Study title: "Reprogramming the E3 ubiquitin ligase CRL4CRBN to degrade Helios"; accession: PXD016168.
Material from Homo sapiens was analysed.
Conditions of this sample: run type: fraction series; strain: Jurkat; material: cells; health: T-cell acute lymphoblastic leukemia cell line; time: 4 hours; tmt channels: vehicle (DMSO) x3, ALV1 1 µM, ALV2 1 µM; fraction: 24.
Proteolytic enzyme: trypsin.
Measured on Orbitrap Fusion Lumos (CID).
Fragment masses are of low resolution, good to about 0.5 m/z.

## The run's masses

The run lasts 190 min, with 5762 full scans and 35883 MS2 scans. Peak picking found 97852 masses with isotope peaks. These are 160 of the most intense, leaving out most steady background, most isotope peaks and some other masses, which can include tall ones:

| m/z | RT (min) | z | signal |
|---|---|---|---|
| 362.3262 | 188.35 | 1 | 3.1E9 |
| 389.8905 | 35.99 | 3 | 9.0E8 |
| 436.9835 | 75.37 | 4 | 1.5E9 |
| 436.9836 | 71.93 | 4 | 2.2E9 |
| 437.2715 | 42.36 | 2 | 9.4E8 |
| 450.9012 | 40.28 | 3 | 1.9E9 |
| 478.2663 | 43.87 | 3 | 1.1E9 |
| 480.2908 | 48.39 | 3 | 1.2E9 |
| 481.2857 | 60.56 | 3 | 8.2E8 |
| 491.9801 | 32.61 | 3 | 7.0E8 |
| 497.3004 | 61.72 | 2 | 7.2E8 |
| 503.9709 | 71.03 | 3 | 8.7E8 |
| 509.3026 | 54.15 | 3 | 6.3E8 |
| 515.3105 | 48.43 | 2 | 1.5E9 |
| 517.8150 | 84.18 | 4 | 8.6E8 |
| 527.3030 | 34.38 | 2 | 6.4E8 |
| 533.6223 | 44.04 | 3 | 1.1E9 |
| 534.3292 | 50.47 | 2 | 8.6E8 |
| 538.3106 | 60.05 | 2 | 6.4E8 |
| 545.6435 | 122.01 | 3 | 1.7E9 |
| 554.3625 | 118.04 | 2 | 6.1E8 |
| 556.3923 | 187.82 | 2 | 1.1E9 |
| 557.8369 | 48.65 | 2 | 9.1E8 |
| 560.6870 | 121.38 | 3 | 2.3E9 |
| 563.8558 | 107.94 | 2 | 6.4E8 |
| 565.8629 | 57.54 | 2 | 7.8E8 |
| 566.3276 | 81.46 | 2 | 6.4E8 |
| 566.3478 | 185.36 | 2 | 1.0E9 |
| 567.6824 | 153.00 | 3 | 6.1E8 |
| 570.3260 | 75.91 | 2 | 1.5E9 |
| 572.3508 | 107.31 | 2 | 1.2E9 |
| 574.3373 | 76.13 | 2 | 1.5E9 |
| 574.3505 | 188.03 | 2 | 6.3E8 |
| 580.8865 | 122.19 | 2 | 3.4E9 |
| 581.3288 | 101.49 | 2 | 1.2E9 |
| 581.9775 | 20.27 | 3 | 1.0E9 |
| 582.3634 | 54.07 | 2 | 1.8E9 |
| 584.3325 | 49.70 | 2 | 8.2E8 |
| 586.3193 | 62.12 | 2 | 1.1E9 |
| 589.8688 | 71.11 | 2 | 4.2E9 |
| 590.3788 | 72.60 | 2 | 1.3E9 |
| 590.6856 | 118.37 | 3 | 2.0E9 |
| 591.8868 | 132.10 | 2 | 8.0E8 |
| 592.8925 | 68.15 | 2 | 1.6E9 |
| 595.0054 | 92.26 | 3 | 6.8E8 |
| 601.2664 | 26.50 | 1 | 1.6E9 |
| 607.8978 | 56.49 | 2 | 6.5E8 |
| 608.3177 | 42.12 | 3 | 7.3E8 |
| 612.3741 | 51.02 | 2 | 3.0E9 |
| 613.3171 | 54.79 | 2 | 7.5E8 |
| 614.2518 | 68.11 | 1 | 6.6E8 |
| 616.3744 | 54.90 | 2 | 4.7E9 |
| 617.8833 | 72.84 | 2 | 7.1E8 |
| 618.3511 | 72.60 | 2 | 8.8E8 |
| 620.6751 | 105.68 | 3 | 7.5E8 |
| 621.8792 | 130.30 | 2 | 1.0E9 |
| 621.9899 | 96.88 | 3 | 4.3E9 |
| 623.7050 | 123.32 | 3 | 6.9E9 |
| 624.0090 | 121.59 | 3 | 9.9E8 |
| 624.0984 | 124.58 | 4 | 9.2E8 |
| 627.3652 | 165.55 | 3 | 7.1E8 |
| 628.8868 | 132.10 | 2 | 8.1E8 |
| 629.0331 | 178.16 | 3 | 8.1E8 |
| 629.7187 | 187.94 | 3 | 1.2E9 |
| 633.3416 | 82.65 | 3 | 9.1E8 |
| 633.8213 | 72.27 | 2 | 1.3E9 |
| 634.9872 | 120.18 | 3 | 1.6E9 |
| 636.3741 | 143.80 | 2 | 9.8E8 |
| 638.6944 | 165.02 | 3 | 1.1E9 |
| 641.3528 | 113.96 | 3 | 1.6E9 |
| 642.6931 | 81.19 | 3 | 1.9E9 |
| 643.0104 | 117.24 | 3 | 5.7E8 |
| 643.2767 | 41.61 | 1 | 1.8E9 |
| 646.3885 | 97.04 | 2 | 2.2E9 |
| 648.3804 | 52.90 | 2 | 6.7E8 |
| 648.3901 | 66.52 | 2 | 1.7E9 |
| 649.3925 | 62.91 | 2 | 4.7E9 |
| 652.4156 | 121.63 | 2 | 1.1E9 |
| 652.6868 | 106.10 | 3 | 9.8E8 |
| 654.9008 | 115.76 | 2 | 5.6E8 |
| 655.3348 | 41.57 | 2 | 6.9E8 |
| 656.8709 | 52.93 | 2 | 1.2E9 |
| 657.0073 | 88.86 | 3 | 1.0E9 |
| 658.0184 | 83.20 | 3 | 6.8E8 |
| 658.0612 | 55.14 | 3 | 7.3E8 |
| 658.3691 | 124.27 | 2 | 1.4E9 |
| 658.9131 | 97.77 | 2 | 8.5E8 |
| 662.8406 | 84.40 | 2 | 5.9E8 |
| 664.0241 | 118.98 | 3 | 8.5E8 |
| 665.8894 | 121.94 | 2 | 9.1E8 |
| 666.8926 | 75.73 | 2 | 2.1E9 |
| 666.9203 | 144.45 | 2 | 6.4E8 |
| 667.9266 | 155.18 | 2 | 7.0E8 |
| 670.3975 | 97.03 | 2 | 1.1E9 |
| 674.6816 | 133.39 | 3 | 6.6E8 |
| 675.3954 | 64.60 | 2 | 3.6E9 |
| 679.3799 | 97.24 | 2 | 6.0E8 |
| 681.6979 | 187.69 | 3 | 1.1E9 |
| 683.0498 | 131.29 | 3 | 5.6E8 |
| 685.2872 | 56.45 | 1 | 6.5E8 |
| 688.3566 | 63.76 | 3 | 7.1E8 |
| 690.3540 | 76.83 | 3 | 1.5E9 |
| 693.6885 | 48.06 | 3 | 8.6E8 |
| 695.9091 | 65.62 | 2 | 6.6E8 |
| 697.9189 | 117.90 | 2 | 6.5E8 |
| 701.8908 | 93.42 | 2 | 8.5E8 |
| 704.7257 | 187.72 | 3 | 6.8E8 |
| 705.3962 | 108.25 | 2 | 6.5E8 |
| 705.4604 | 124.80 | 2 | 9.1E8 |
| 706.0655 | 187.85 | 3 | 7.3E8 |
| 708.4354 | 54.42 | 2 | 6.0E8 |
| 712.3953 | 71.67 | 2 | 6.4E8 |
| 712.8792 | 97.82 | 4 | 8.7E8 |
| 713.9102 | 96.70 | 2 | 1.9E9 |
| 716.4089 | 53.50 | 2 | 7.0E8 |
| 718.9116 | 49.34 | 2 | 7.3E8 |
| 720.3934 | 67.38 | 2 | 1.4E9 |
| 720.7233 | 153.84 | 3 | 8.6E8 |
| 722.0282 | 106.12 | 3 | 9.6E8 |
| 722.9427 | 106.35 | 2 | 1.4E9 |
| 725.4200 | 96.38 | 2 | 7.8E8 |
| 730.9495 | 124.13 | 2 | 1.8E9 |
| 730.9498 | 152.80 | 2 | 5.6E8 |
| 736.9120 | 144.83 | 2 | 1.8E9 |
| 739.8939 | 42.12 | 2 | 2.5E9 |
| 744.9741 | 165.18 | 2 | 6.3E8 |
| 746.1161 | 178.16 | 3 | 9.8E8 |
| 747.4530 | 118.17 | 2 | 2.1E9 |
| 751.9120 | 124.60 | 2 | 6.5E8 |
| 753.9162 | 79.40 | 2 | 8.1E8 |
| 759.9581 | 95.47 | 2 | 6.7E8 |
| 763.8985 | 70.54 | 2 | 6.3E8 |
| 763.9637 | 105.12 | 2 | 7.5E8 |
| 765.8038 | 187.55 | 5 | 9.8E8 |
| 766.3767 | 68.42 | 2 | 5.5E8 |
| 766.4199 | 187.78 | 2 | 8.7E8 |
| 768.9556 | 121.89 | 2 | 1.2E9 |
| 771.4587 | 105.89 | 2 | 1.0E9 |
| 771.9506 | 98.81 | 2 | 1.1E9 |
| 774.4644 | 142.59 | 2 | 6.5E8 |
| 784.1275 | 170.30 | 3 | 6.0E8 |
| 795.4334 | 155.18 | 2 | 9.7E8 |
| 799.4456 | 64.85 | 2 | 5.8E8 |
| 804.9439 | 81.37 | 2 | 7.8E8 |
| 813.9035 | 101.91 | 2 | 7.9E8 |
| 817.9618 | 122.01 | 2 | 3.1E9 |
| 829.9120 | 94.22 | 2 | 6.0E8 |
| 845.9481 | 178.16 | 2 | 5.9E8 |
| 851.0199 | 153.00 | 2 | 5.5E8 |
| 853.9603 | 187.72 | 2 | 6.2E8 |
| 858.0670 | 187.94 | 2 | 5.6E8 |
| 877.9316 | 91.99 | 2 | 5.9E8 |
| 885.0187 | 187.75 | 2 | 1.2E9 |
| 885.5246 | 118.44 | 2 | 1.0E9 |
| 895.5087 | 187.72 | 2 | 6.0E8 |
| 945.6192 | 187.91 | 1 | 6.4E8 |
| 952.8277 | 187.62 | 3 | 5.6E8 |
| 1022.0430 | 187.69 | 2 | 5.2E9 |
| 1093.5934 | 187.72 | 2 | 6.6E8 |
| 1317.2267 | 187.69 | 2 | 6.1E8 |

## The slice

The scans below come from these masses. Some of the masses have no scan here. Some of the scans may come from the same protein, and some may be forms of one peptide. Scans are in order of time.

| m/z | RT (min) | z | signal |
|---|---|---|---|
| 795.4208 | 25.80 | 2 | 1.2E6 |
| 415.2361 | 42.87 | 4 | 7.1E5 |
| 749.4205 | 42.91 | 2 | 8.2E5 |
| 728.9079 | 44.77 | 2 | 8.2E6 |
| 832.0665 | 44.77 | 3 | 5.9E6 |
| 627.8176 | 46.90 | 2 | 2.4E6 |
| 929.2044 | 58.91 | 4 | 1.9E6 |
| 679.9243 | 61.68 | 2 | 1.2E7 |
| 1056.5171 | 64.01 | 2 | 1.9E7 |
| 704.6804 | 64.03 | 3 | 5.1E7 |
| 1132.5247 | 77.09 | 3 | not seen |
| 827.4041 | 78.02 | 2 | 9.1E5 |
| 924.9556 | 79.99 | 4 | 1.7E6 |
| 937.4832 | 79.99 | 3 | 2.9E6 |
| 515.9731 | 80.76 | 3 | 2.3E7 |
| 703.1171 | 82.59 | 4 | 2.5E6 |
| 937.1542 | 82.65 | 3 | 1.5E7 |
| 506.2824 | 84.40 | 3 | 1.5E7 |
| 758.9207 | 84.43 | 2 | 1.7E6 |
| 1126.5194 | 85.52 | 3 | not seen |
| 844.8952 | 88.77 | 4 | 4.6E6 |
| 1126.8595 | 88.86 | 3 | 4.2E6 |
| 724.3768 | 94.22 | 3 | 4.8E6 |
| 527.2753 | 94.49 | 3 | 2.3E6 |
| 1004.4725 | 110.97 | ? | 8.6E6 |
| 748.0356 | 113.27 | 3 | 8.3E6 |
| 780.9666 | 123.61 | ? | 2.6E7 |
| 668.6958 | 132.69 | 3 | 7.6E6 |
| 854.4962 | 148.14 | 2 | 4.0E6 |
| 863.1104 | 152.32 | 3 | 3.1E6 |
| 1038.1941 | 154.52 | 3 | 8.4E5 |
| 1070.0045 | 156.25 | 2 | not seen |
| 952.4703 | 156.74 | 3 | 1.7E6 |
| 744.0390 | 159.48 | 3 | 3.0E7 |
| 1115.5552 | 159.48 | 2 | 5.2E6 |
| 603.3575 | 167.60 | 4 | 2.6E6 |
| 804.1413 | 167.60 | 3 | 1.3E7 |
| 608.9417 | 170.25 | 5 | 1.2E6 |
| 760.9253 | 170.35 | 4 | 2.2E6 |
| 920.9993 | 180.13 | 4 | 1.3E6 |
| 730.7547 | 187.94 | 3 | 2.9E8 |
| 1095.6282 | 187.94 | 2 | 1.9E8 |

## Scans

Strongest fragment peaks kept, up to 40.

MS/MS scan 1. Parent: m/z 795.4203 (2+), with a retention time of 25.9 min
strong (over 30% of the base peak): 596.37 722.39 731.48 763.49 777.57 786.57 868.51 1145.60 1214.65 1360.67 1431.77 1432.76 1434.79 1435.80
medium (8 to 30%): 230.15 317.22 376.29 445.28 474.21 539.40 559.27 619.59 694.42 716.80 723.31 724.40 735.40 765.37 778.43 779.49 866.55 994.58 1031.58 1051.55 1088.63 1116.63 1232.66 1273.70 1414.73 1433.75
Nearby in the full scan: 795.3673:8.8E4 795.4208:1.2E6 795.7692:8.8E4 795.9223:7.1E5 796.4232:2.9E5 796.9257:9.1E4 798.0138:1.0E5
Fragment assignments: y1 at 376.29, y2 at 539.40, y3 at 596.37, y4 at 724.40, y6 at 868.51, y7 at 1031.58, y8 at 1088.63, y9 at 1145.60, y10 at 1273.70, b1 at 317.22, b2 at 445.28, b4 at 559.27, b5 at 722.39, b7 at 866.55, b8 at 994.58, b9 at 1051.55, b10 at 1214.65, a3 at 474.21, a5 at 694.42, precursor-H2O++ at 786.57, b5 M+1 at 723.31
Putative IDs:
- [TMT6plex]-SQGGYGSQGYK[TMT6plex], firm, 99%
From: Phenylalanine--tRNA ligase alpha subunit (FARSA, Q9Y285)

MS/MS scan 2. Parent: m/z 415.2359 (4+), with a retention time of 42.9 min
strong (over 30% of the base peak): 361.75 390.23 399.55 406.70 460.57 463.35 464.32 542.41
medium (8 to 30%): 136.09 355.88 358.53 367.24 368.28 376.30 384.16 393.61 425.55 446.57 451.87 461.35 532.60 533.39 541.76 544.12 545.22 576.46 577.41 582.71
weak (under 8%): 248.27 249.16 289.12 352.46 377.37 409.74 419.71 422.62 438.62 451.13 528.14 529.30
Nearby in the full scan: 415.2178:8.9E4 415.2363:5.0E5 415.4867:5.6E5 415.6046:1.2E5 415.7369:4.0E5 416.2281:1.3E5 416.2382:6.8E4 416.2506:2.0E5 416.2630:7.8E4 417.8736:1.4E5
Fragment assignments: y1 at 376.30, y2 at 463.35, y3 at 576.46, y7++ at 582.71, b1 at 367.24, b2++ at 248.27, b5++ at 460.57, b6++ at 541.76, b7+++ at 399.55, imm Y at 136.09, y2 M+1 at 464.32, y3 M+1 at 577.41
Putative IDs:
- [TMT6plex]-HQTWHYLSK[TMT6plex], firm, 99%
From: Zinc finger and BTB domain-containing protein 11 (ZBTB11, O95625)

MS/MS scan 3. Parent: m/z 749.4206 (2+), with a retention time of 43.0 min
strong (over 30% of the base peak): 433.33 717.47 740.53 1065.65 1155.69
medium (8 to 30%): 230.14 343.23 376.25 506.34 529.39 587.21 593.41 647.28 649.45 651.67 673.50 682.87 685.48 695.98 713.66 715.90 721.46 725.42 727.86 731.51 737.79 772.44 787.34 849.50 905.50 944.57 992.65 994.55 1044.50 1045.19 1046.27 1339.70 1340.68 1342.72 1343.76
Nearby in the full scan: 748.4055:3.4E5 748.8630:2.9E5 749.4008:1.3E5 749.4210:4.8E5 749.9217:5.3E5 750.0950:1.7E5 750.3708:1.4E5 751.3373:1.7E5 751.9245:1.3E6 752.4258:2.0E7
Fragment assignments: y1 at 376.25, y2 at 433.33, y4 at 649.45, y7 at 905.50, y8 at 992.65, y9 at 1155.69, b1 at 343.23, b2 at 506.34, b3 at 593.41, b5 at 721.46, b6 at 849.50, b8 at 1065.65, precursor-H2O++ at 740.53
Putative IDs:
- [TMT6plex]-LYSGAQTDGK[TMT6plex], firm, 99%
From: Tyrosine-protein kinase ZAP-70 (ZAP70, P43403)

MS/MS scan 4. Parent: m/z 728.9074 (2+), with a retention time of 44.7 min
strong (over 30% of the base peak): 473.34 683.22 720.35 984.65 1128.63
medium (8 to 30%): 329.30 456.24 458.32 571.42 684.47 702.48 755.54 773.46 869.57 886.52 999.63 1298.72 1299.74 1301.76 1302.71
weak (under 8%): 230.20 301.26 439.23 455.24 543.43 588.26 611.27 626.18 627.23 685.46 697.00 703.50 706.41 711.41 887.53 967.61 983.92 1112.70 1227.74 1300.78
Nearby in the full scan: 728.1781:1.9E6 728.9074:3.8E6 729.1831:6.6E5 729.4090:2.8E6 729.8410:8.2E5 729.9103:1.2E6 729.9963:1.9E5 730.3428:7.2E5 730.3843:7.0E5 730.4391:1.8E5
Fragment assignments: none made
Putative IDs: no reliable match

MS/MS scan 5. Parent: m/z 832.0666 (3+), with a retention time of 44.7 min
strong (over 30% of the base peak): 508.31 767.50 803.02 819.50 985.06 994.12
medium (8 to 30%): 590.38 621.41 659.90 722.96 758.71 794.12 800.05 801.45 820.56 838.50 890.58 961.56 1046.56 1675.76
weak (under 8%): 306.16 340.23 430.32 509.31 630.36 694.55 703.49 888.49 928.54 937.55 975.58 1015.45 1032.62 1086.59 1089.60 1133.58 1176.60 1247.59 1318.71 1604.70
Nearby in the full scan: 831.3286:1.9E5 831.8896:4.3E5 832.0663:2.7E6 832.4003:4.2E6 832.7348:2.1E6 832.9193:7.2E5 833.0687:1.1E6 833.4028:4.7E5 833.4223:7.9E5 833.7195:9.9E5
Fragment assignments: y3 at 340.23, y5 at 508.31, y6 at 621.41, y8 at 819.50, y9 at 890.58, y10 at 961.56, y11 at 1032.62, y12 at 1089.60, y13 at 1176.60, b2 at 430.32, b3 at 590.38, b5 at 801.45, b6 at 888.49, b7 at 975.58, b8 at 1046.56, b9 at 1133.58, b10 at 1247.59, b11 at 1318.71, b11++ at 659.90, b12++ at 703.49, b14++ at 767.50, b15 at 1604.70, b15++ at 803.02, b16 at 1675.76, b18++ at 937.55, b19++ at 994.12, b12-H2O++ at 694.55, b13-H2O++ at 722.96, b14-H2O++ at 758.71, b15-H2O++ at 794.12, b18-H2O++ at 928.54, b19-H2O++ at 985.06, b16++ or y19-H2O++ at 838.50, y5 M+1 at 509.31, y8 M+1 at 820.56
Putative IDs:
- [TMT6plex]-EAC[Carbamidomethyl]PNSSASNASGAAAPTLPAHPS, firm, 99%
From: Tyrosine-protein kinase ZAP-70 (ZAP70, P43403)

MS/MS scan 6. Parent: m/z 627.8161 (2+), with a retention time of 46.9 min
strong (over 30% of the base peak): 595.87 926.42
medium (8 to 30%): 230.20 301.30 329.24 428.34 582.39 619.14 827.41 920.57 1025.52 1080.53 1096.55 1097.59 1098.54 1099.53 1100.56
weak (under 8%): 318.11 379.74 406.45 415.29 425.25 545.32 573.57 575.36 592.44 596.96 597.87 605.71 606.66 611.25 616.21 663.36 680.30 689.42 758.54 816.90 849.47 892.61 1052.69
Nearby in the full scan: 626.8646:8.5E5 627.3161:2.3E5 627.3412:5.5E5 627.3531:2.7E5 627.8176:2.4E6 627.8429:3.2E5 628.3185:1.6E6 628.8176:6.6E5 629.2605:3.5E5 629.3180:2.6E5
Fragment assignments: y5 at 680.30, y6 at 827.41, y7 at 926.42, b1 at 329.24, b2 at 428.34, b3 at 575.36, b4 at 689.42, b5 at 849.47, b6 at 920.57, b7 at 1080.53, y2-NH3 at 318.11, y5-NH3 at 663.36, a1 at 301.30, a6 at 892.61, precursor-H2O++ at 619.14
Putative IDs:
- [TMT6plex]-VVFNC[Carbamidomethyl]AC[Carbamidomethyl]R, good, 95%
From: Signal-induced proliferation-associated protein 1 (SIPA1, Q96FS4)

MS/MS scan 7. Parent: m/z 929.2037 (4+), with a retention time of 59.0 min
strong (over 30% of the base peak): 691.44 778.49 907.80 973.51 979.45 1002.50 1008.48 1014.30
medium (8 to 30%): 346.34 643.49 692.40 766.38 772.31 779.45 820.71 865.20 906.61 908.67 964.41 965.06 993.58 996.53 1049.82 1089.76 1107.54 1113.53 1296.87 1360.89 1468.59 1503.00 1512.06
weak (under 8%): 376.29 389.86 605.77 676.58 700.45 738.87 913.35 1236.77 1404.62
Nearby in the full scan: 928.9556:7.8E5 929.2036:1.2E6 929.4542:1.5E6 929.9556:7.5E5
Fragment assignments: y4 at 691.44, y4++ at 346.34, y5 at 778.49, y5++ at 389.86, y6 at 906.61, y7 at 993.58, y9 at 1236.77, b14+++ at 605.77, b15++ at 964.41, b15+++ at 643.49, b16++ at 1014.30, b16+++ at 676.58, b17++ at 1049.82, b19+++ at 772.31, b21++ at 1296.87, b21+++ at 865.20, b22++ at 1360.89, b23++ at 1404.62, b24++ at 1468.59, b24+++ at 979.45, b25++ at 1512.06, b25+++ at 1008.48, b27+++ at 1089.76, b28+++ at 1113.53, b25-H2O++ at 1503.00, b22+++ or b14++ at 907.80, y4 M+1 at 692.40, y5 M+1 at 779.45
Putative IDs:
- [TMT6plex]-SSTHPQHNPNENEILVADTYDQSQSPM[Oxidation]AK[TMT6plex] selected as M+1, speculative, 35%
- [TMT6plex]-SSTHPQHNPNEN[Deamidated]EILVADTYDQSQSPM[Oxidation]AK[TMT6plex], speculative, 15%
- [TMT6plex]-SSTHPQHN[Deamidated]PNENEILVADTYDQSQSPM[Oxidation]AK[TMT6plex], speculative, 15%
- [TMT6plex]-SSTHPQHNPN[Deamidated]ENEILVADTYDQSQSPM[Oxidation]AK[TMT6plex], speculative, 15%
From: DNA endonuclease RBBP8 (RBBP8, Q99708), if the peptide is right

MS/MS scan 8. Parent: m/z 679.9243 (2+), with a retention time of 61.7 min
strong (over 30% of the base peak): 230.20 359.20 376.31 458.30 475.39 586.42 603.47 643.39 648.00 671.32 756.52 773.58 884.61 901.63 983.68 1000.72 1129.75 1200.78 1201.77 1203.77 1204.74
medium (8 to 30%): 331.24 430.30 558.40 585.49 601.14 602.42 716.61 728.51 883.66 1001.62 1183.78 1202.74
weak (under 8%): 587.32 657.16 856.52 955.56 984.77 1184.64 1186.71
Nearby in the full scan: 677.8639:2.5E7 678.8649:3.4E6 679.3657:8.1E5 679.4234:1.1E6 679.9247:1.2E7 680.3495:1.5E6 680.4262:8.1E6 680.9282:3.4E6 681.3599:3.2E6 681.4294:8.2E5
Fragment assignments: y1 at 376.31, y2 at 475.39, y3 at 603.47, y4 at 716.61, y5 at 773.58, y6 at 901.63, y7 at 1000.72, b1 at 359.20, b2 at 458.30, b3 at 586.42, b4 at 643.39, b5 at 756.52, b6 at 884.61, b7 at 983.68, y3-H2O at 585.49, y6-H2O at 883.66, a1 at 331.24, a2 at 430.30, a3 at 558.40, a5 at 728.51, a6 at 856.52, a7 at 955.56, precursor-H2O++ at 671.32, b3 M+1 at 587.32, b7 M+1 at 984.77, y7 M+1 at 1001.62
Putative IDs:
- [TMT6plex]-EVQGLQVK[TMT6plex], firm, 99%
From: DNA endonuclease RBBP8 (RBBP8, Q99708)

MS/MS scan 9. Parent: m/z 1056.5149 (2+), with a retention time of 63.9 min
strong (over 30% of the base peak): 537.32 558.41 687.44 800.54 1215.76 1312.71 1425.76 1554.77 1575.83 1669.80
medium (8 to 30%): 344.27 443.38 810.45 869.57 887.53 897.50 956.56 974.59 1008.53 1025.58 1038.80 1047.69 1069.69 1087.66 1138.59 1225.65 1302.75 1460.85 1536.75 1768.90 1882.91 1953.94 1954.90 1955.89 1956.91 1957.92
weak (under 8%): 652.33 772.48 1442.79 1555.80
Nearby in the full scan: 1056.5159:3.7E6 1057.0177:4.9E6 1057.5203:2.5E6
Fragment assignments: y5 at 537.32, y6 at 652.33, y8 at 810.45, y9 at 897.50, y10 at 1025.58, y11 at 1138.59, y12 at 1225.65, y13 at 1312.71, y14 at 1425.76, y15 at 1554.77, y16 at 1669.80, y17 at 1768.90, b1 at 344.27, b2 at 443.38, b3 at 558.41, b4 at 687.44, b5 at 800.54, b6 at 887.53, b7 at 974.59, b8 at 1087.66, b9 at 1215.76, b10 at 1302.75, b12 at 1460.85, b13 at 1575.83, y10-NH3 at 1008.53, y15-H2O at 1536.75, b6-H2O at 869.57, b7-H2O at 956.56, b8-H2O at 1069.69, b12-H2O at 1442.79, a5 at 772.48, precursor-H2O++ at 1047.69, y15 M+1 at 1555.80
Putative IDs:
- [TMT6plex]-NVDELSSLQSSADTSSSR, firm, 99%
From: Zinc finger protein 592 (ZNF592, Q92610)

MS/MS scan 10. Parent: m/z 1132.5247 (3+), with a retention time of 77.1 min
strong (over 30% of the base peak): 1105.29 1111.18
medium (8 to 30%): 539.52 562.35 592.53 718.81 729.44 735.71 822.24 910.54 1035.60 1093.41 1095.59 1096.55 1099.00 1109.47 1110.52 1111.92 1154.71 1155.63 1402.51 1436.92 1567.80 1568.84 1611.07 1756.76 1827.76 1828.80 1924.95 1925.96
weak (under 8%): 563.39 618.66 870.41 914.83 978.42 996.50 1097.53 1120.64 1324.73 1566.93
Fragment assignments: y7 at 729.44, y10 at 1093.41, y17 at 1756.76, y18 at 1827.76, y18++ at 914.83, b4 at 562.35, b8 at 996.50, b9 at 1095.59, b18 at 1924.95, b8-H2O at 978.42, a10 at 1154.71, b9 M+1 at 1096.55, y18 M+1 at 1828.80, b18 M+1 at 1925.96
Putative IDs:
- [TMT6plex]-SSASPYSSVSASLIAN[Deamidated]GDSTSTC[Carbamidomethyl]GM[Oxidation]HSSGVSR selected as M+2, fair, 70%
- [TMT6plex]-SSASPYSSVSASLIANGDSTSTC[Carbamidomethyl]GM[Oxidation]HSSGVSR selected as M+3, speculative, 20%
From: Ubiquitin carboxyl-terminal hydrolase 4 (USP4, Q13107)

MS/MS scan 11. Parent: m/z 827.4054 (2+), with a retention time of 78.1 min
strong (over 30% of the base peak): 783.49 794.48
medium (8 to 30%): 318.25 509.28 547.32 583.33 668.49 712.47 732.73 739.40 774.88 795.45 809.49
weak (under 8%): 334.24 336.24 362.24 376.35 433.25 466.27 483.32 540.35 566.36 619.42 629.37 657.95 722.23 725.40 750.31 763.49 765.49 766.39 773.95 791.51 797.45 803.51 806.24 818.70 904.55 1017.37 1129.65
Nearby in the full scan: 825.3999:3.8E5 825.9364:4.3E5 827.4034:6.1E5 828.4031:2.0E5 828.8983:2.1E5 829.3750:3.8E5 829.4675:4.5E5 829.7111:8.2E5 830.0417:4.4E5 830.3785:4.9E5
Fragment assignments: y1 at 376.35, y4 at 619.42, y11++ at 668.49, b6 at 750.31, b7-H2O at 803.51, b9-H2O at 1017.37, y5 or y12++ at 732.73
Putative IDs:
- [Acetyl]-M[Oxidation]EPGNYATLDGAK[TMT6plex], good, 90%
From: Homeobox protein Hox-B13 (HOXB13, Q92826)

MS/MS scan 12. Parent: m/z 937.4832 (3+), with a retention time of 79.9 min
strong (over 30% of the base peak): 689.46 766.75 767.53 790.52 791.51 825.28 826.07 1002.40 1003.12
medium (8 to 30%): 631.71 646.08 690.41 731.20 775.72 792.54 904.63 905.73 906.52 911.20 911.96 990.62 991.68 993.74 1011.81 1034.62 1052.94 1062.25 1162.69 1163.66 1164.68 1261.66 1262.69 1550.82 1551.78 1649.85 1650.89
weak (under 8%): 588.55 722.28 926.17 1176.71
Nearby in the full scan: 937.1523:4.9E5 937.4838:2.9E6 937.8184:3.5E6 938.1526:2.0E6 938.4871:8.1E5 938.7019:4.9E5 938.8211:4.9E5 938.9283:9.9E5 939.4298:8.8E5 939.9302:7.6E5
Fragment assignments: y4 at 689.46, y5 at 790.52, y7 at 990.62, y9 at 1162.69, y10 at 1261.66, b10++ at 588.55, b11++ at 646.08, b14++ at 775.72, b15++ at 825.28, b17++ at 911.20, b13-H2O++ at 731.20, b14-H2O++ at 766.75, b19-H2O++ at 1002.40, a11 at 1262.69, y7 M+1 at 991.68
Putative IDs:
- [TMT6plex]-ETGSTSIQAADSTAVN[Deamidated]GSITPTDK[TMT6plex], fair, 75%
- [TMT6plex]-ETGSTSIQ[Deamidated]AADSTAVNGSITPTDK[TMT6plex], speculative, 10%
From: Cytokine-like nuclear factor N-PAC (GLYR1, Q49A26), if the peptide is right

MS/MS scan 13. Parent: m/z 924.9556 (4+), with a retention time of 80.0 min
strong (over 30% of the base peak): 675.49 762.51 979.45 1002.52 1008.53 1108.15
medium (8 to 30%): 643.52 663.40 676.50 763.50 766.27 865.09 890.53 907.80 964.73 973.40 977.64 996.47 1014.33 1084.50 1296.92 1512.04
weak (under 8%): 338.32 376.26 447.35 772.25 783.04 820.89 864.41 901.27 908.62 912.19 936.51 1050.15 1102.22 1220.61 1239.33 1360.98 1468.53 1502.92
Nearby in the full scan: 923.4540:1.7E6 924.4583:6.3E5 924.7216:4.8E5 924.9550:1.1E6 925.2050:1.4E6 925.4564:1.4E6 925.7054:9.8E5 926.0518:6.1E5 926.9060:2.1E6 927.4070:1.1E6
Fragment assignments: y2 at 447.35, y4 at 675.49, y4++ at 338.32, y5 at 762.51, y6 at 890.53, y7 at 977.64, y9 at 1220.61, b15++ at 964.73, b15+++ at 643.52, b16++ at 1014.33, b19+++ at 772.25, b20++ at 1239.33, b21++ at 1296.92, b21+++ at 865.09, b22++ at 1360.98, b23+++ at 936.51, b24++ at 1468.53, b24+++ at 979.45, b25++ at 1512.04, b25+++ at 1008.53, b27+++ at 1084.50, b28+++ at 1108.15, b25-H2O++ at 1502.92, b22+++ or b14++ at 907.80, y4 M+1 at 676.50, y5 M+1 at 763.50
Putative IDs:
- [TMT6plex]-SSTHPQHNPNENEILVADTYDQSQSPMAK[TMT6plex], good, 90%
From: DNA endonuclease RBBP8 (RBBP8, Q99708)

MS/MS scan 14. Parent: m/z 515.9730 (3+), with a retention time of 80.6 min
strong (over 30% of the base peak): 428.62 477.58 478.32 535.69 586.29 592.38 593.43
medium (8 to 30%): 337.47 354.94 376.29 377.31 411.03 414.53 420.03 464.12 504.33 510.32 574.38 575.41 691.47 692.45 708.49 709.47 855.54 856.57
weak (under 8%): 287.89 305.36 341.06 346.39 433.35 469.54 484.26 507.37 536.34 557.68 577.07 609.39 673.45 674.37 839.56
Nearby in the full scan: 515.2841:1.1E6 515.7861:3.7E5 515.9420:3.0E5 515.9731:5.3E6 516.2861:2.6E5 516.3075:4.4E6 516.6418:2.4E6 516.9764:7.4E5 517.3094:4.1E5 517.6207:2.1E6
Fragment assignments: y1 at 376.29, y3 at 592.38, y4 at 691.47, y5++ at 420.03, b3 at 609.39, b3++ at 305.36, b4 at 708.49, b4++ at 354.94, b5 at 855.54, b5++ at 428.62, b7++ at 535.69, b8++ at 586.29, y3-H2O at 574.38, y4-H2O at 673.45, y4-H2O++ at 337.47, y5-H2O++ at 411.03, b6++ or y2 at 477.58, precursor-H2O+++ at 510.32, y1 M+1 at 377.31
Putative IDs:
- [TMT6plex]-HELVFVDTK[TMT6plex], firm, 99%
From: Zinc finger and BTB domain-containing protein 11 (ZBTB11, O95625)

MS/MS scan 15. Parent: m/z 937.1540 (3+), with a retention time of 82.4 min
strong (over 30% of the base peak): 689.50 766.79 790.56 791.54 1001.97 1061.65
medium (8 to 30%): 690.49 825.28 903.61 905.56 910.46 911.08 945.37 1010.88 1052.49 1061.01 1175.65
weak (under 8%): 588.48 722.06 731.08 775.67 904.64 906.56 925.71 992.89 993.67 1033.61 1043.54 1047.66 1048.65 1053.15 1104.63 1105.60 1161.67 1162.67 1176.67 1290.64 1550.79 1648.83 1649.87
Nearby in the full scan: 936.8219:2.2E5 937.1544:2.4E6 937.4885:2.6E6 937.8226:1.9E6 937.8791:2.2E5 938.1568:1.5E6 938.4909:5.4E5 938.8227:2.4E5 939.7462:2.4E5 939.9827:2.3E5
Fragment assignments: y4 at 689.50, y5 at 790.56, y6 at 903.61, y8 at 1047.66, y9 at 1161.67, y19++ at 1053.15, b7 at 905.56, b8 at 1033.61, b9 at 1104.63, b11 at 1290.64, b14++ at 775.67, b15 at 1648.83, b15++ at 825.28, b17++ at 910.46, b19++ at 1010.88, b20++ at 1061.01, b13-H2O++ at 731.08, b14-H2O++ at 766.79, b10 or y22++ at 1175.65, y4 M+1 at 690.49, y5 M+1 at 791.54, y6 M+1 at 904.64, b7 M+1 at 906.56, y8 M+1 at 1048.65, b9 M+1 at 1105.60, y9 M+1 at 1162.67
Putative IDs:
- [TMT6plex]-ETGSTSIQAADSTAVNGSITPTDK[TMT6plex], good, 90%
From: Cytokine-like nuclear factor N-PAC (GLYR1, Q49A26)

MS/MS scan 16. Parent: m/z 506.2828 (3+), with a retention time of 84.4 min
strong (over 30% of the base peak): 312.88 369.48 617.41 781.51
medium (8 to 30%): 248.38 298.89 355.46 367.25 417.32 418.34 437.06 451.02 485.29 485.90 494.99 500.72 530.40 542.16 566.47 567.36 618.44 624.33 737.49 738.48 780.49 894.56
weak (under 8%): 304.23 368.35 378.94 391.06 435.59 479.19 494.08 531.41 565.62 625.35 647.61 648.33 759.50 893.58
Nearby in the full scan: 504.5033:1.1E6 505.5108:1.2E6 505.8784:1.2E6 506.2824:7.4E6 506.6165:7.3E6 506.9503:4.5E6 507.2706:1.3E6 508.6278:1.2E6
Fragment assignments: y2 at 304.23, y3 at 417.32, y4 at 530.40, y5 at 617.41, y6 at 780.49, y6++ at 391.06, y7 at 893.58, b1 at 367.25, b2++ at 248.38, b3 at 624.33, b3++ at 312.88, b4 at 737.49, b4++ at 369.48, b5++ at 451.02, b6-H2O++ at 485.29, precursor-H2O+++ at 500.72, b1 M+1 at 368.35
Putative IDs:
- [TMT6plex]-HQELYSLLER, firm, 99%
From: Isoform 2 of MAU2 chromatid cohesion factor homolog (MAU2, Q9Y6X3-2)

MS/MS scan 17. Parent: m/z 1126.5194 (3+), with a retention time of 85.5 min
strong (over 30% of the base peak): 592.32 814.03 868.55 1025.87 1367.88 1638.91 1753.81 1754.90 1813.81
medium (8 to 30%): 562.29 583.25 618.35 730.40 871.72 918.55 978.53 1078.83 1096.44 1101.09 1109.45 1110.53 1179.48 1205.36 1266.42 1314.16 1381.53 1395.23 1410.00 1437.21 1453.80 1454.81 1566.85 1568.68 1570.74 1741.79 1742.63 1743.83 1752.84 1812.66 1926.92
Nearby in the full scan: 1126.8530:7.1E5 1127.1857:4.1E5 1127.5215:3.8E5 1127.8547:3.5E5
Fragment assignments: y6 at 592.32, y15 at 1568.68, b4 at 562.29, b14 at 1566.85, b16 at 1752.84, b27++ at 1437.21, b8-H2O at 978.53, b13 or y14 at 1453.80
Putative IDs:
- [TMT6plex]-SSASPYSSVSASLIAN[Deamidated]GDSTSTC[Carbamidomethyl]GMHSSGVSR, speculative, 35%
From: Ubiquitin carboxyl-terminal hydrolase 4 (USP4, Q13107), if the peptide is right

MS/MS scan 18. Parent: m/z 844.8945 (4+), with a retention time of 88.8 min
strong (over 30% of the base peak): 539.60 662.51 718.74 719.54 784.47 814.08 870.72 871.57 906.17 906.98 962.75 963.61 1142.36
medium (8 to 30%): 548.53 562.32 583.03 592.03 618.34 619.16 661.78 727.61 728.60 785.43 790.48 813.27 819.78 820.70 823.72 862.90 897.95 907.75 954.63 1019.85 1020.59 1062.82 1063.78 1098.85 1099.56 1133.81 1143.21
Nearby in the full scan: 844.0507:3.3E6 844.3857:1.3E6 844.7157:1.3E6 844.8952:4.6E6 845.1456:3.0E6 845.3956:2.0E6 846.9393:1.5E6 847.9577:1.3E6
Fragment assignments: y16++ at 813.27, y17++ at 870.72, y18++ at 906.17, y21++ at 1062.82, y25+++ at 823.72, b4 at 562.32, y14++ or b13++ at 727.61, b18++ or y19++ at 962.75
Putative IDs:
- [TMT6plex]-SSASPYSSVSASLIANGDSTSTC[Carbamidomethyl]GMHSSGVSR, good, 90%
From: Ubiquitin carboxyl-terminal hydrolase 4 (USP4, Q13107)

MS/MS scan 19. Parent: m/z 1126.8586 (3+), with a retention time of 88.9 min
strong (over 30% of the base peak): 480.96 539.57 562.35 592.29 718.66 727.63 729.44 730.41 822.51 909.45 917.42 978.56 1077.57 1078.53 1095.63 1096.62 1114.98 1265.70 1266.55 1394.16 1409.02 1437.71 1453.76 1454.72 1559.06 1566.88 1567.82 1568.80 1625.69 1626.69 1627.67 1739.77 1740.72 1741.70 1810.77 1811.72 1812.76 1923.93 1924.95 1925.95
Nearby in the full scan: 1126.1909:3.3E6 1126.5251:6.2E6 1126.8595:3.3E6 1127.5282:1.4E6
Fragment assignments: y6 at 592.29, y7 at 729.44, y9 at 917.42, y10 at 1077.57, y12 at 1265.70, y16 at 1625.69, y17 at 1739.77, y18 at 1810.77, y19 at 1923.93, b4 at 562.35, b6 at 822.51, b7 at 909.45, b9 at 1095.63, b14 at 1566.88, b8-H2O at 978.56, y14++ or b13++ at 727.63, b13 or y14 at 1453.76, y7 M+1 at 730.41, y10 M+1 at 1078.53, b9 M+1 at 1096.62, b14 M+1 at 1567.82, y19 M+1 at 1924.95
Putative IDs:
- [TMT6plex]-SSASPYSSVSASLIANGDSTSTC[Carbamidomethyl]GMHSSGVSR selected as M+2, fair, 70%
- [TMT6plex]-SSASPYSSVSASLIAN[Deamidated]GDSTSTC[Carbamidomethyl]GMHSSGVSR selected as M+1, speculative, 20%
From: Ubiquitin carboxyl-terminal hydrolase 4 (USP4, Q13107)

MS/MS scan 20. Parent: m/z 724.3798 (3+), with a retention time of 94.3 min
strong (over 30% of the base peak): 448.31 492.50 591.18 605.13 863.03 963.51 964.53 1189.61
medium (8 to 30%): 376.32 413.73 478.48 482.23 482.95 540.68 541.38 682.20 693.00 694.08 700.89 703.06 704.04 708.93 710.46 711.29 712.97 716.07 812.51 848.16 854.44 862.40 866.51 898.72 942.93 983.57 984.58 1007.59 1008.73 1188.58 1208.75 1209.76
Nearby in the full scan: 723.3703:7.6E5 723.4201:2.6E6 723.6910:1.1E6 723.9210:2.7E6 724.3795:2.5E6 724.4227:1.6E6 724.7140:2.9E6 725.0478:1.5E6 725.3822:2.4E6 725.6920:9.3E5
Fragment assignments: y3 at 448.31, y5 at 710.46, y7 at 866.51, y8 at 963.51, y8++ at 482.23, y10 at 1188.58, y12++ at 716.07, b6 at 854.44, b7 at 983.57, b7++ at 492.50, b9 at 1208.75, b9++ at 605.13, b11++ at 682.20, b14++ at 862.40, b15++ at 942.93, y5 M+1 at 711.29
Putative IDs:
- [TMT6plex]-NRPSGLEPQPGVFDC[Carbamidomethyl]LR, firm, 99%
From: Tyrosine-protein kinase ZAP-70 (ZAP70, P43403)

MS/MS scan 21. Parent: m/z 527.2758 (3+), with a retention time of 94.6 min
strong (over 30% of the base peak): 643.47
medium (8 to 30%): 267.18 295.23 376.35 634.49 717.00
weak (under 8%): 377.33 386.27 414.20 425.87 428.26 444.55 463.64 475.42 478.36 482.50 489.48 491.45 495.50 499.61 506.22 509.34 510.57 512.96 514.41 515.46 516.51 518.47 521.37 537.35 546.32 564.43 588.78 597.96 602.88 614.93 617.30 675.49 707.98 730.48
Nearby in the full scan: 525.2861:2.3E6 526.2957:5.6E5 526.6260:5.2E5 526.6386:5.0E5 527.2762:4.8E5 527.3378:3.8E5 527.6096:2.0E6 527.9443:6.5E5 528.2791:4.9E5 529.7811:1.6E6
Fragment assignments: y1 at 376.35, y2 at 489.48, y3 at 675.49, y8++ at 614.93, y9++ at 643.47, y10++ at 717.00, b2 at 295.23, b9++ at 546.32, b10++ at 602.88, y9-H2O++ at 634.49, a2 at 267.18, y1 M+1 at 377.33
Putative IDs:
- FFGTEDHAWIK[TMT6plex], firm, 99%
From: Cytokine-like nuclear factor N-PAC (GLYR1, Q49A26)

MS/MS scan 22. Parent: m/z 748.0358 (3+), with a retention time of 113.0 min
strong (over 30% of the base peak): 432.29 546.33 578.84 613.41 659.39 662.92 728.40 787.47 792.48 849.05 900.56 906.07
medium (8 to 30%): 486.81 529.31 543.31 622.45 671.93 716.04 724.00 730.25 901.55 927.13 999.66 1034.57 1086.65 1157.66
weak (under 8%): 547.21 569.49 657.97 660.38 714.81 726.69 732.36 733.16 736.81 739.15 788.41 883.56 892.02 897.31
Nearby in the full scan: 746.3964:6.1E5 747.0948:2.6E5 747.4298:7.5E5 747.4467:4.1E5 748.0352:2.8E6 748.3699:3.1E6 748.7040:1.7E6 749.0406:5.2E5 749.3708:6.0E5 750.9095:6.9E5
Fragment assignments: y4 at 546.33, y5 at 659.39, y6 at 787.47, y7 at 900.56, y8 at 999.66, y9 at 1086.65, y10 at 1157.66, b3 at 569.49, b7++ at 486.81, b8++ at 543.31, b9++ at 578.84, b10++ at 622.45, b11++ at 671.93, b12++ at 728.40, b13++ at 792.48, b14++ at 849.05, b17++ at 1034.57, y4-NH3 at 529.31, y7-NH3 at 883.56, b10-H2O++ at 613.41, b11-H2O++ at 662.92, y3 or b2 at 432.29, y16++ or b15++ at 906.07, y4 M+1 at 547.21, y5 M+1 at 660.38, y6 M+1 at 788.41, y7 M+1 at 901.55
Putative IDs:
- [TMT6plex]-SDHGGC[Carbamidomethyl]ELASVLQLNPC[Carbamidomethyl]R, firm, 99%
From: DNA endonuclease RBBP8 (RBBP8, Q99708)

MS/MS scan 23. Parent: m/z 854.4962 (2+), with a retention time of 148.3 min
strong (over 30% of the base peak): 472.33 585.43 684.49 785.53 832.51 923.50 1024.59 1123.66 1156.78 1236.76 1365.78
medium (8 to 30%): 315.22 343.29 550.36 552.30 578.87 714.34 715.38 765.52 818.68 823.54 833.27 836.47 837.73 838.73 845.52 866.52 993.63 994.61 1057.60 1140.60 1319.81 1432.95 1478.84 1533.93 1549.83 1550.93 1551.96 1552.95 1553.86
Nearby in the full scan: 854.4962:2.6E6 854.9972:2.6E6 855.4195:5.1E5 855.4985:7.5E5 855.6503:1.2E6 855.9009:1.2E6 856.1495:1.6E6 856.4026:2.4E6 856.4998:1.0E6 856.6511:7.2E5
Fragment assignments: y4 at 552.30, y6 at 765.52, y7 at 866.52, y8 at 923.50, y9 at 1024.59, y10 at 1123.66, y11 at 1236.76, y12 at 1365.78, b1 at 343.29, b2 at 472.33, b3 at 585.43, b4 at 684.49, b5 at 785.53, b8 at 1057.60, b9 at 1156.78, b10 at 1319.81, b11 at 1432.95, b12 at 1533.93, a1 at 315.22, precursor-H2O++ at 845.52
Putative IDs:
- [TMT6plex]-LELVTGTNVYITR, firm, 99%
From: Nucleus accumbens-associated protein 1 (NACC1, Q96RE7)

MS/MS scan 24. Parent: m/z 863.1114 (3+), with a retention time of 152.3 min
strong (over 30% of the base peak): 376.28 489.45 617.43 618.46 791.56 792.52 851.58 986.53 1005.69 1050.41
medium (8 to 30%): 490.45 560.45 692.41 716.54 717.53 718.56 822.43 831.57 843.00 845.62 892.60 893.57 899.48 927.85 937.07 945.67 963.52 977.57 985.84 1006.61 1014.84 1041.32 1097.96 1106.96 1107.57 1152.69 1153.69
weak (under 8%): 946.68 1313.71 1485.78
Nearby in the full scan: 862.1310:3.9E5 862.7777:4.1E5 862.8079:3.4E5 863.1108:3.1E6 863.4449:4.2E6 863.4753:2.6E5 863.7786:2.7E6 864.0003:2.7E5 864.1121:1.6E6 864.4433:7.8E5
Fragment assignments: y1 at 376.28, y2 at 489.45, y3 at 560.45, y4 at 617.43, y5 at 716.54, y6 at 831.57, y7 at 945.67, y12++ at 718.56, b4 at 692.41, b5 at 791.56, b6 at 892.60, b7 at 1005.69, b8 at 1152.69, b16++ at 985.84, b17++ at 1014.84, b18++ at 1050.41, b18-H2O++ at 1041.32, b19++ or y19-NH3++ at 1106.96, y2 M+1 at 490.45, y4 M+1 at 618.46, y5 M+1 at 717.53, b5 M+1 at 792.52, y7 M+1 at 946.68, b7 M+1 at 1006.61
Putative IDs:
- [TMT6plex]-ELGYVTLM[Oxidation]C[Carbamidomethyl]GDGTNDVGALK[TMT6plex], firm, 99%
From: Endoplasmic reticulum transmembrane helix translocase (ATP13A1, Q9HD20)

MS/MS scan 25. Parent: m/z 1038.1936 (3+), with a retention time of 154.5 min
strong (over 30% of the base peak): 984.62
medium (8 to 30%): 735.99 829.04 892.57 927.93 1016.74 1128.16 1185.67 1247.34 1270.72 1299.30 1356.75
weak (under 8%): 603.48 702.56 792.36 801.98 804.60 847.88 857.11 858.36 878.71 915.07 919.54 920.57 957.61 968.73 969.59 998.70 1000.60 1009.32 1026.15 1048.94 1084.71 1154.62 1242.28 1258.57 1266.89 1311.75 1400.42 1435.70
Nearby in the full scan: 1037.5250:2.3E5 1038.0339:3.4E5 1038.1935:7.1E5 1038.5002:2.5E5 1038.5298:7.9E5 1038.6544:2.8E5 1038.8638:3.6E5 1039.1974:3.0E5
Fragment assignments: y4 at 603.48, y5 at 702.56, y8 at 1000.60, y10 at 1266.89, y12++ at 735.99, y14++ at 857.11, y15++ at 892.57, y16++ at 927.93, y17++ at 984.62, y19++ at 1084.71, y20++ at 1128.16, y21++ at 1185.67, y22++ at 1242.28, y23++ at 1270.72, y24++ at 1299.30, y25++ at 1356.75, y27++ at 1435.70, b9 at 858.36, b11 at 1016.74, b13 at 1258.57, b19-H2O++ at 915.07
Putative IDs:
- LEASDGGLDSAELAAELGM[Oxidation]EHQAVVGAVK[TMT6plex], firm, 99%
From: Phenylalanine--tRNA ligase alpha subunit (FARSA, Q9Y285)

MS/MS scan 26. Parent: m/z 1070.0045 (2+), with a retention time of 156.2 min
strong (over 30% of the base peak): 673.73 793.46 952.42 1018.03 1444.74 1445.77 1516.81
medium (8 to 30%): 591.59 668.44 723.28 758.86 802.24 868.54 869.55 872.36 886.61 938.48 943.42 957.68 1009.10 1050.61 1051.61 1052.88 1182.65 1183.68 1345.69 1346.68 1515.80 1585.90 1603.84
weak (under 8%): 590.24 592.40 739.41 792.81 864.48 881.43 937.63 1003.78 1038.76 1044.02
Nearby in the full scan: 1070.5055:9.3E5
Fragment assignments: b4 at 668.44, b5 at 739.41, b6 at 868.54, b9 at 1182.65, b10 at 1345.69, b10++ at 673.73, b11 at 1444.74, b12 at 1515.80, b13++ at 802.24, b15++ at 952.42, b7-H2O at 937.63, b7-NH3 at 938.48, b8-H2O at 1050.61, b13-NH3 at 1585.90, b6 M+1 at 869.55, b8-H2O M+1 at 1051.61
Putative IDs:
- [TMT6plex]-DHSVAESLNYVASWNMS, firm, 99%
From: Delta(3,5)-Delta(2,4)-dienoyl-CoA isomerase, mitochondrial (ECH1, Q13011)

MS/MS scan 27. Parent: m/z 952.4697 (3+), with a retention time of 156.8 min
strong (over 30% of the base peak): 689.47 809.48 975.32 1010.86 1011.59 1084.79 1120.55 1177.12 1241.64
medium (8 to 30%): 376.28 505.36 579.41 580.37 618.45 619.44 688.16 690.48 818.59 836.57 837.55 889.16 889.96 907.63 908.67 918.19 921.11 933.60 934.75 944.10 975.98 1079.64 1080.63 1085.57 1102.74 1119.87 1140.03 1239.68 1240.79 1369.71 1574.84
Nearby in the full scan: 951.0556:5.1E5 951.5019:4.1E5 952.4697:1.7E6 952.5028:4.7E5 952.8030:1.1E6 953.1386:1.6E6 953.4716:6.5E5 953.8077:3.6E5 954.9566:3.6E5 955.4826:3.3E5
Fragment assignments: y1 at 376.28, y2 at 505.36, y3 at 618.45, y4 at 689.47, y5 at 836.57, y6 at 907.63, y8 at 1079.64, y9 at 1239.68, y15++ at 1011.59, b3 at 579.41, b10++ at 688.16, b13++ at 889.16, b15++ at 975.32, b16++ at 1010.86, b18++ at 1119.87, b20++ at 1240.79, y5-H2O at 818.59, b3 M+1 at 580.37, y3 M+1 at 619.44, y4 M+1 at 690.48, y5 M+1 at 837.55, y6 M+1 at 908.67, y8 M+1 at 1080.63
Putative IDs:
- [TMT6plex]-IHVPASGYC[Carbamidomethyl]C[Carbamidomethyl]LEC[Carbamidomethyl]GDAFALEK[TMT6plex], firm, 99%
From: Zinc finger protein 592 (ZNF592, Q92610)

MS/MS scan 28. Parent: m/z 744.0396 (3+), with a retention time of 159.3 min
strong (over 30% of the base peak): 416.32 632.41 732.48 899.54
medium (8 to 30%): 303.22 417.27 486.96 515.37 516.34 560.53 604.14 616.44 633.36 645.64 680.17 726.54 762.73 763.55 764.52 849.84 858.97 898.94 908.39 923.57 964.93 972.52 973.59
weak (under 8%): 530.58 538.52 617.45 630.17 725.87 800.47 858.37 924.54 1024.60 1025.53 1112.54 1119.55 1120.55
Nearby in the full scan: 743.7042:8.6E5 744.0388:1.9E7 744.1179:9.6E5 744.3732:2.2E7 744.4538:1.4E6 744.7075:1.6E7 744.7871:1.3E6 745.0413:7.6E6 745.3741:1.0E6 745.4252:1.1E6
Fragment assignments: y2 at 303.22, y3 at 416.32, y4 at 515.37, y5 at 616.44, y6 at 763.55, y7 at 923.57, y8 at 1024.60, y10++ at 630.17, b4 at 632.41, b8 at 972.52, b8++ at 486.96, b9 at 1119.55, b9++ at 560.53, b10++ at 604.14, b14++ at 858.37, b15++ at 908.39, b16++ at 964.93, b11-H2O++ at 645.64, b15-H2O++ at 898.94, y3 M+1 at 417.27, y4 M+1 at 516.34, y5 M+1 at 617.45, b4 M+1 at 633.36, y6 M+1 at 764.52, b8 M+1 at 973.59
Putative IDs:
- [TMT6plex]-SSDLPGGEFSTC[Carbamidomethyl]FTVLQR, firm, 99%
From: 2'-5'-oligoadenylate synthase 2 (OAS2, P29728)

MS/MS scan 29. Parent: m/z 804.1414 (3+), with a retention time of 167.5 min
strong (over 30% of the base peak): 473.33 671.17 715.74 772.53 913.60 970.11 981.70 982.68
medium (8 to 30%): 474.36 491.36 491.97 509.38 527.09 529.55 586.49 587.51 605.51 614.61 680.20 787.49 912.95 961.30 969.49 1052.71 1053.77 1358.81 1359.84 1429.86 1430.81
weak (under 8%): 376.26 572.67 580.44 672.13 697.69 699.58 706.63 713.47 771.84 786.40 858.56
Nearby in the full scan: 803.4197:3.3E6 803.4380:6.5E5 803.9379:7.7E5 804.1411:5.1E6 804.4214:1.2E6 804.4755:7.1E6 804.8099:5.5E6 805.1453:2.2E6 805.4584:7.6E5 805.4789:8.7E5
Fragment assignments: y1 at 376.26, y2 at 473.33, y3 at 586.49, y4 at 699.58, y7 at 981.70, y7++ at 491.36, y8 at 1052.71, y8++ at 527.09, b6 at 858.56, b8++ at 529.55, b9++ at 572.67, b11 at 1358.81, b11++ at 680.20, b12 at 1429.86, b12++ at 715.74, b16++ at 912.95, b10-H2O++ at 614.61, b11-H2O++ at 671.17, b12-H2O++ at 706.63, b17++ or b7-NH3 at 969.49, y2 M+1 at 474.36, y3 M+1 at 587.51, y8 M+1 at 1053.77
Putative IDs:
- [TMT6plex]-QQSTALQASTLAPANLLPK[TMT6plex], good, 90%
From: Zinc finger protein 592 (ZNF592, Q92610)

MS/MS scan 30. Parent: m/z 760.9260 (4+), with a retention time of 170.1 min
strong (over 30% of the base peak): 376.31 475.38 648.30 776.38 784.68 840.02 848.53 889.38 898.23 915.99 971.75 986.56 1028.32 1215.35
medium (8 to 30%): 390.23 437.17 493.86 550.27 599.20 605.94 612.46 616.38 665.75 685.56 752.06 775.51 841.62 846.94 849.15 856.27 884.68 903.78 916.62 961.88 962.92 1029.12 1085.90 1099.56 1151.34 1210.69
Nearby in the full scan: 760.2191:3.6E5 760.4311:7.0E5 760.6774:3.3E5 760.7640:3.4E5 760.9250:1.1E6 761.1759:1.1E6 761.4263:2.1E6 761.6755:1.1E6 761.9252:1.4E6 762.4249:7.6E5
Fragment assignments: y1 at 376.31, y2 at 475.38, y3 at 612.46, y8 at 1210.69, y8++ at 605.94, y9++ at 784.68, y10++ at 848.53, y11++ at 898.23, y11+++ at 599.20, y12++ at 971.75, y12+++ at 648.30, y13++ at 1028.32, y18+++ at 884.68, b1 at 390.23, b3 at 616.38, b4 at 776.38, b6 at 986.56, b6++ at 493.86, b7 at 1099.56, b7++ at 550.27, b11++ at 915.99, b14++ at 1085.90, b15++ at 1151.34, b16++ at 1215.35, b17+++ at 856.27, y9-H2O++ at 775.51
Putative IDs:
- [TMT6plex]-C[Carbamidomethyl]PEC[Carbamidomethyl]PLLFVQK[TMT6plex]PELMQHVK[TMT6plex], firm, 99%
From: Zinc finger protein 592 (ZNF592, Q92610)

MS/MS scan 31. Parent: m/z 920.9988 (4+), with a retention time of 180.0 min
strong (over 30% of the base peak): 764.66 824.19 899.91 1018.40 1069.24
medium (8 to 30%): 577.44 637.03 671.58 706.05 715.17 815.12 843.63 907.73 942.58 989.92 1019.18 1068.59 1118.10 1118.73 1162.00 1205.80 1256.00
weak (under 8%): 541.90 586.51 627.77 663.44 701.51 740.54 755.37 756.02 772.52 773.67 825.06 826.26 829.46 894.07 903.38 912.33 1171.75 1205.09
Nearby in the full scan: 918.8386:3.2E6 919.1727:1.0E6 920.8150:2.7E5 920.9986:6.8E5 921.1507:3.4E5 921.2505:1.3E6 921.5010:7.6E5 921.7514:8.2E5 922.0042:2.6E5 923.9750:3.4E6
Fragment assignments: y4 at 663.44, y16++ at 989.92, y17++ at 1018.40, y18++ at 1068.59, y19++ at 1118.10, y20++ at 1162.00, y21++ at 1205.09, y22++ at 1256.00, b7 at 701.51, b8 at 772.52, b9 at 829.46, b10 at 942.58, b14++ at 637.03, b18++ at 824.19, b17-H2O++ at 764.66, b18-H2O++ at 815.12, b19-H2O++ at 843.63
Putative IDs:
- [TMT6plex]-AGSGAGAAGLGTATSSVTGEPIETSPVIHLVTDAK[TMT6plex], good, 90%
From: Transcription factor E4F1 (E4F1, Q66K89)

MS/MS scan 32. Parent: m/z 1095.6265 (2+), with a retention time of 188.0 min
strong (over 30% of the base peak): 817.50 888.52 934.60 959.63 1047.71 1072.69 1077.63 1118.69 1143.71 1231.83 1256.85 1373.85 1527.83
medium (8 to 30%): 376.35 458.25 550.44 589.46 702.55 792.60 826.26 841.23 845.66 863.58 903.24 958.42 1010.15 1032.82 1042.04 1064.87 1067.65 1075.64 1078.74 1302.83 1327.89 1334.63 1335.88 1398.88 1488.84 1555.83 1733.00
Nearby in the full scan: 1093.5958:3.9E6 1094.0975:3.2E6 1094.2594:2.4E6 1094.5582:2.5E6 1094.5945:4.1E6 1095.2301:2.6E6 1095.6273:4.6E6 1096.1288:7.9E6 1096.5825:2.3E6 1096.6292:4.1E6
Fragment assignments: y1 at 376.35, y3 at 550.44, y5 at 792.60, y6 at 863.58, y7 at 934.60, y8 at 1047.71, y9 at 1118.69, y10 at 1231.83, y11 at 1302.83, y12 at 1373.85, y13 at 1488.84, y15 at 1733.00, b2 at 458.25, b3 at 589.46, b4 at 702.55, b5 at 817.50, b6 at 888.52, b7 at 959.63, b8 at 1072.69, b9 at 1143.71, b10 at 1256.85, b11 at 1327.89, b12 at 1398.88, b13 at 1527.83, y6-H2O at 845.66
Putative IDs:
- [TMT6plex]-EVMLDAALALAAEISSK[TMT6plex], firm, 99%
From: Delta(3,5)-Delta(2,4)-dienoyl-CoA isomerase, mitochondrial (ECH1, Q13011)

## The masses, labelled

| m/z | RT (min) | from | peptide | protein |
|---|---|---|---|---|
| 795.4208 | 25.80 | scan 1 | [TMT6plex]-SQGGYGSQGYK[TMT6plex] | FARSA |
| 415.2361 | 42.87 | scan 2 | [TMT6plex]-HQTWHYLSK[TMT6plex] | ZBTB11 |
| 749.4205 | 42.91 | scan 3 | [TMT6plex]-LYSGAQTDGK[TMT6plex] | ZAP70 |
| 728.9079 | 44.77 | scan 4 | unlabelled | - |
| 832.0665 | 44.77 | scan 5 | [TMT6plex]-EAC[Carbamidomethyl]PNSSASNASGAAAPTLPAHPS | ZAP70 |
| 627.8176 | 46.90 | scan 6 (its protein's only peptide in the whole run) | [TMT6plex]-VVFNC[Carbamidomethyl]AC[Carbamidomethyl]R | SIPA1 (rests on one peptide) |
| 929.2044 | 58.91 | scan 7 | [TMT6plex]-SSTHPQHNPNENEILVADTYDQSQSPM[Oxidation]AK[TMT6plex] selected as M+1 (only a guess) | RBBP8, if the peptide is right |
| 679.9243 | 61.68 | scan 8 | [TMT6plex]-EVQGLQVK[TMT6plex] | RBBP8 |
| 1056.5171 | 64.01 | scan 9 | [TMT6plex]-NVDELSSLQSSADTSSSR | ZNF592 |
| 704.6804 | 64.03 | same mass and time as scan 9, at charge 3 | [TMT6plex]-NVDELSSLQSSADTSSSR | ZNF592 |
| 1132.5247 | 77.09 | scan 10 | [TMT6plex]-SSASPYSSVSASLIAN[Deamidated]GDSTSTC[Carbamidomethyl]GM[Oxidation]HSSGVSR selected as M+2 (uncertain) | USP4 |
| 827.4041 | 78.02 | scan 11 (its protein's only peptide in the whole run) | [Acetyl]-M[Oxidation]EPGNYATLDGAK[TMT6plex] | HOXB13 (rests on one peptide) |
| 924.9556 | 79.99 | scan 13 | [TMT6plex]-SSTHPQHNPNENEILVADTYDQSQSPMAK[TMT6plex] | RBBP8 |
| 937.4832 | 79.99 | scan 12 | [TMT6plex]-ETGSTSIQAADSTAVN[Deamidated]GSITPTDK[TMT6plex] (uncertain) | GLYR1, if the peptide is right |
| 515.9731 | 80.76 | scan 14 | [TMT6plex]-HELVFVDTK[TMT6plex] | ZBTB11 |
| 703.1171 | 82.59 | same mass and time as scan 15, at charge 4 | [TMT6plex]-ETGSTSIQAADSTAVNGSITPTDK[TMT6plex] | GLYR1 |
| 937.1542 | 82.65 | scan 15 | [TMT6plex]-ETGSTSIQAADSTAVNGSITPTDK[TMT6plex] | GLYR1 |
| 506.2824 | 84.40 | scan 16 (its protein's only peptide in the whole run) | [TMT6plex]-HQELYSLLER | MAU2 (rests on one peptide) |
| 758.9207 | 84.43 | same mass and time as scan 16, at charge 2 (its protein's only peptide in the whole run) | [TMT6plex]-HQELYSLLER | MAU2 (rests on one peptide) |
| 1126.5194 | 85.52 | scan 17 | [TMT6plex]-SSASPYSSVSASLIAN[Deamidated]GDSTSTC[Carbamidomethyl]GMHSSGVSR (only a guess) | USP4, if the peptide is right |
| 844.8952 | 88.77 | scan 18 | [TMT6plex]-SSASPYSSVSASLIANGDSTSTC[Carbamidomethyl]GMHSSGVSR | USP4 |
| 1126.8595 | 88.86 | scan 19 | [TMT6plex]-SSASPYSSVSASLIANGDSTSTC[Carbamidomethyl]GMHSSGVSR selected as M+2 (uncertain) | USP4 |
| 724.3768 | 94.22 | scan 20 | [TMT6plex]-NRPSGLEPQPGVFDC[Carbamidomethyl]LR | ZAP70 |
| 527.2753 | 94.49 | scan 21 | FFGTEDHAWIK[TMT6plex] | GLYR1 |
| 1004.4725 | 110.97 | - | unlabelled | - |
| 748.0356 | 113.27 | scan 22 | [TMT6plex]-SDHGGC[Carbamidomethyl]ELASVLQLNPC[Carbamidomethyl]R | RBBP8 |
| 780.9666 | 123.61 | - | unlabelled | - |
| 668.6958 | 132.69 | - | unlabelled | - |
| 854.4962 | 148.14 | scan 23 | [TMT6plex]-LELVTGTNVYITR | NACC1 |
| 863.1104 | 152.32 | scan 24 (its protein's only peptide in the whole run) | [TMT6plex]-ELGYVTLM[Oxidation]C[Carbamidomethyl]GDGTNDVGALK[TMT6plex] | ATP13A1 (rests on one peptide) |
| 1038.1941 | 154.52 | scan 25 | LEASDGGLDSAELAAELGM[Oxidation]EHQAVVGAVK[TMT6plex] | FARSA |
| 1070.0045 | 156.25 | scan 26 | [TMT6plex]-DHSVAESLNYVASWNMS | ECH1 |
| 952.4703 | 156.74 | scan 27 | [TMT6plex]-IHVPASGYC[Carbamidomethyl]C[Carbamidomethyl]LEC[Carbamidomethyl]GDAFALEK[TMT6plex] | ZNF592 |
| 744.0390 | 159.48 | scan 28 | [TMT6plex]-SSDLPGGEFSTC[Carbamidomethyl]FTVLQR | OAS2 |
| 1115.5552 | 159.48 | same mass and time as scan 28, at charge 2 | [TMT6plex]-SSDLPGGEFSTC[Carbamidomethyl]FTVLQR | OAS2 |
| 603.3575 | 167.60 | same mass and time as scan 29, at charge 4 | [TMT6plex]-QQSTALQASTLAPANLLPK[TMT6plex] | ZNF592 |
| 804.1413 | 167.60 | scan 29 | [TMT6plex]-QQSTALQASTLAPANLLPK[TMT6plex] | ZNF592 |
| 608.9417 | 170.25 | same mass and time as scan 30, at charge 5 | [TMT6plex]-C[Carbamidomethyl]PEC[Carbamidomethyl]PLLFVQK[TMT6plex]PELMQHVK[TMT6plex] | ZNF592 |
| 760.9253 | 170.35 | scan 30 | [TMT6plex]-C[Carbamidomethyl]PEC[Carbamidomethyl]PLLFVQK[TMT6plex]PELMQHVK[TMT6plex] | ZNF592 |
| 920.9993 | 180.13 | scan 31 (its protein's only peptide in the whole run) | [TMT6plex]-AGSGAGAAGLGTATSSVTGEPIETSPVIHLVTDAK[TMT6plex] | E4F1 (rests on one peptide) |
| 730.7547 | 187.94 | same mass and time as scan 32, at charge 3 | [TMT6plex]-EVMLDAALALAAEISSK[TMT6plex] | ECH1 |
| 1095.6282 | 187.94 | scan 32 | [TMT6plex]-EVMLDAALALAAEISSK[TMT6plex] | ECH1 |

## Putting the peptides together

- Scans 1 and 25: 2 peptides of Phenylalanine--tRNA ligase alpha subunit (FARSA, Q9Y285). These scans cover residues 14-42 and 301-311 of its 508 residues.
- Scans 2 and 14: 2 peptides of Zinc finger and BTB domain-containing protein 11 (ZBTB11, O95625). These scans cover residues 90-98 and 178-186 of its 1053 residues.
- Scans 3, 5 and 20: 3 peptides of Tyrosine-protein kinase ZAP-70 (ZAP70, P43403). These scans cover residues 103-119, 177-186 and 252-275 of its 619 residues.
- Scans 8, 13 and 22: 3 peptides of DNA endonuclease RBBP8 (RBBP8, Q99708). These scans cover residues 34-41, 209-237 and 618-635 of its 897 residues. Scan 7 may belong here too.
- Scans 9, 27, 29 and 30: 4 peptides of Zinc finger protein 592 (ZNF592, Q92610). These scans cover residues 483-501, 580-600, 894-912 and 920-937 of its 1267 residues.
- Scans 15 and 21: 2 peptides of Cytokine-like nuclear factor N-PAC (GLYR1, Q49A26). These scans cover residues 46-56 and 245-268 of its 553 residues. Scan 12 may belong here too.
- Scans 26 and 32: 2 peptides of Delta(3,5)-Delta(2,4)-dienoyl-CoA isomerase, mitochondrial (ECH1, Q13011). These scans cover residues 251-267 and 284-300 of its 328 residues.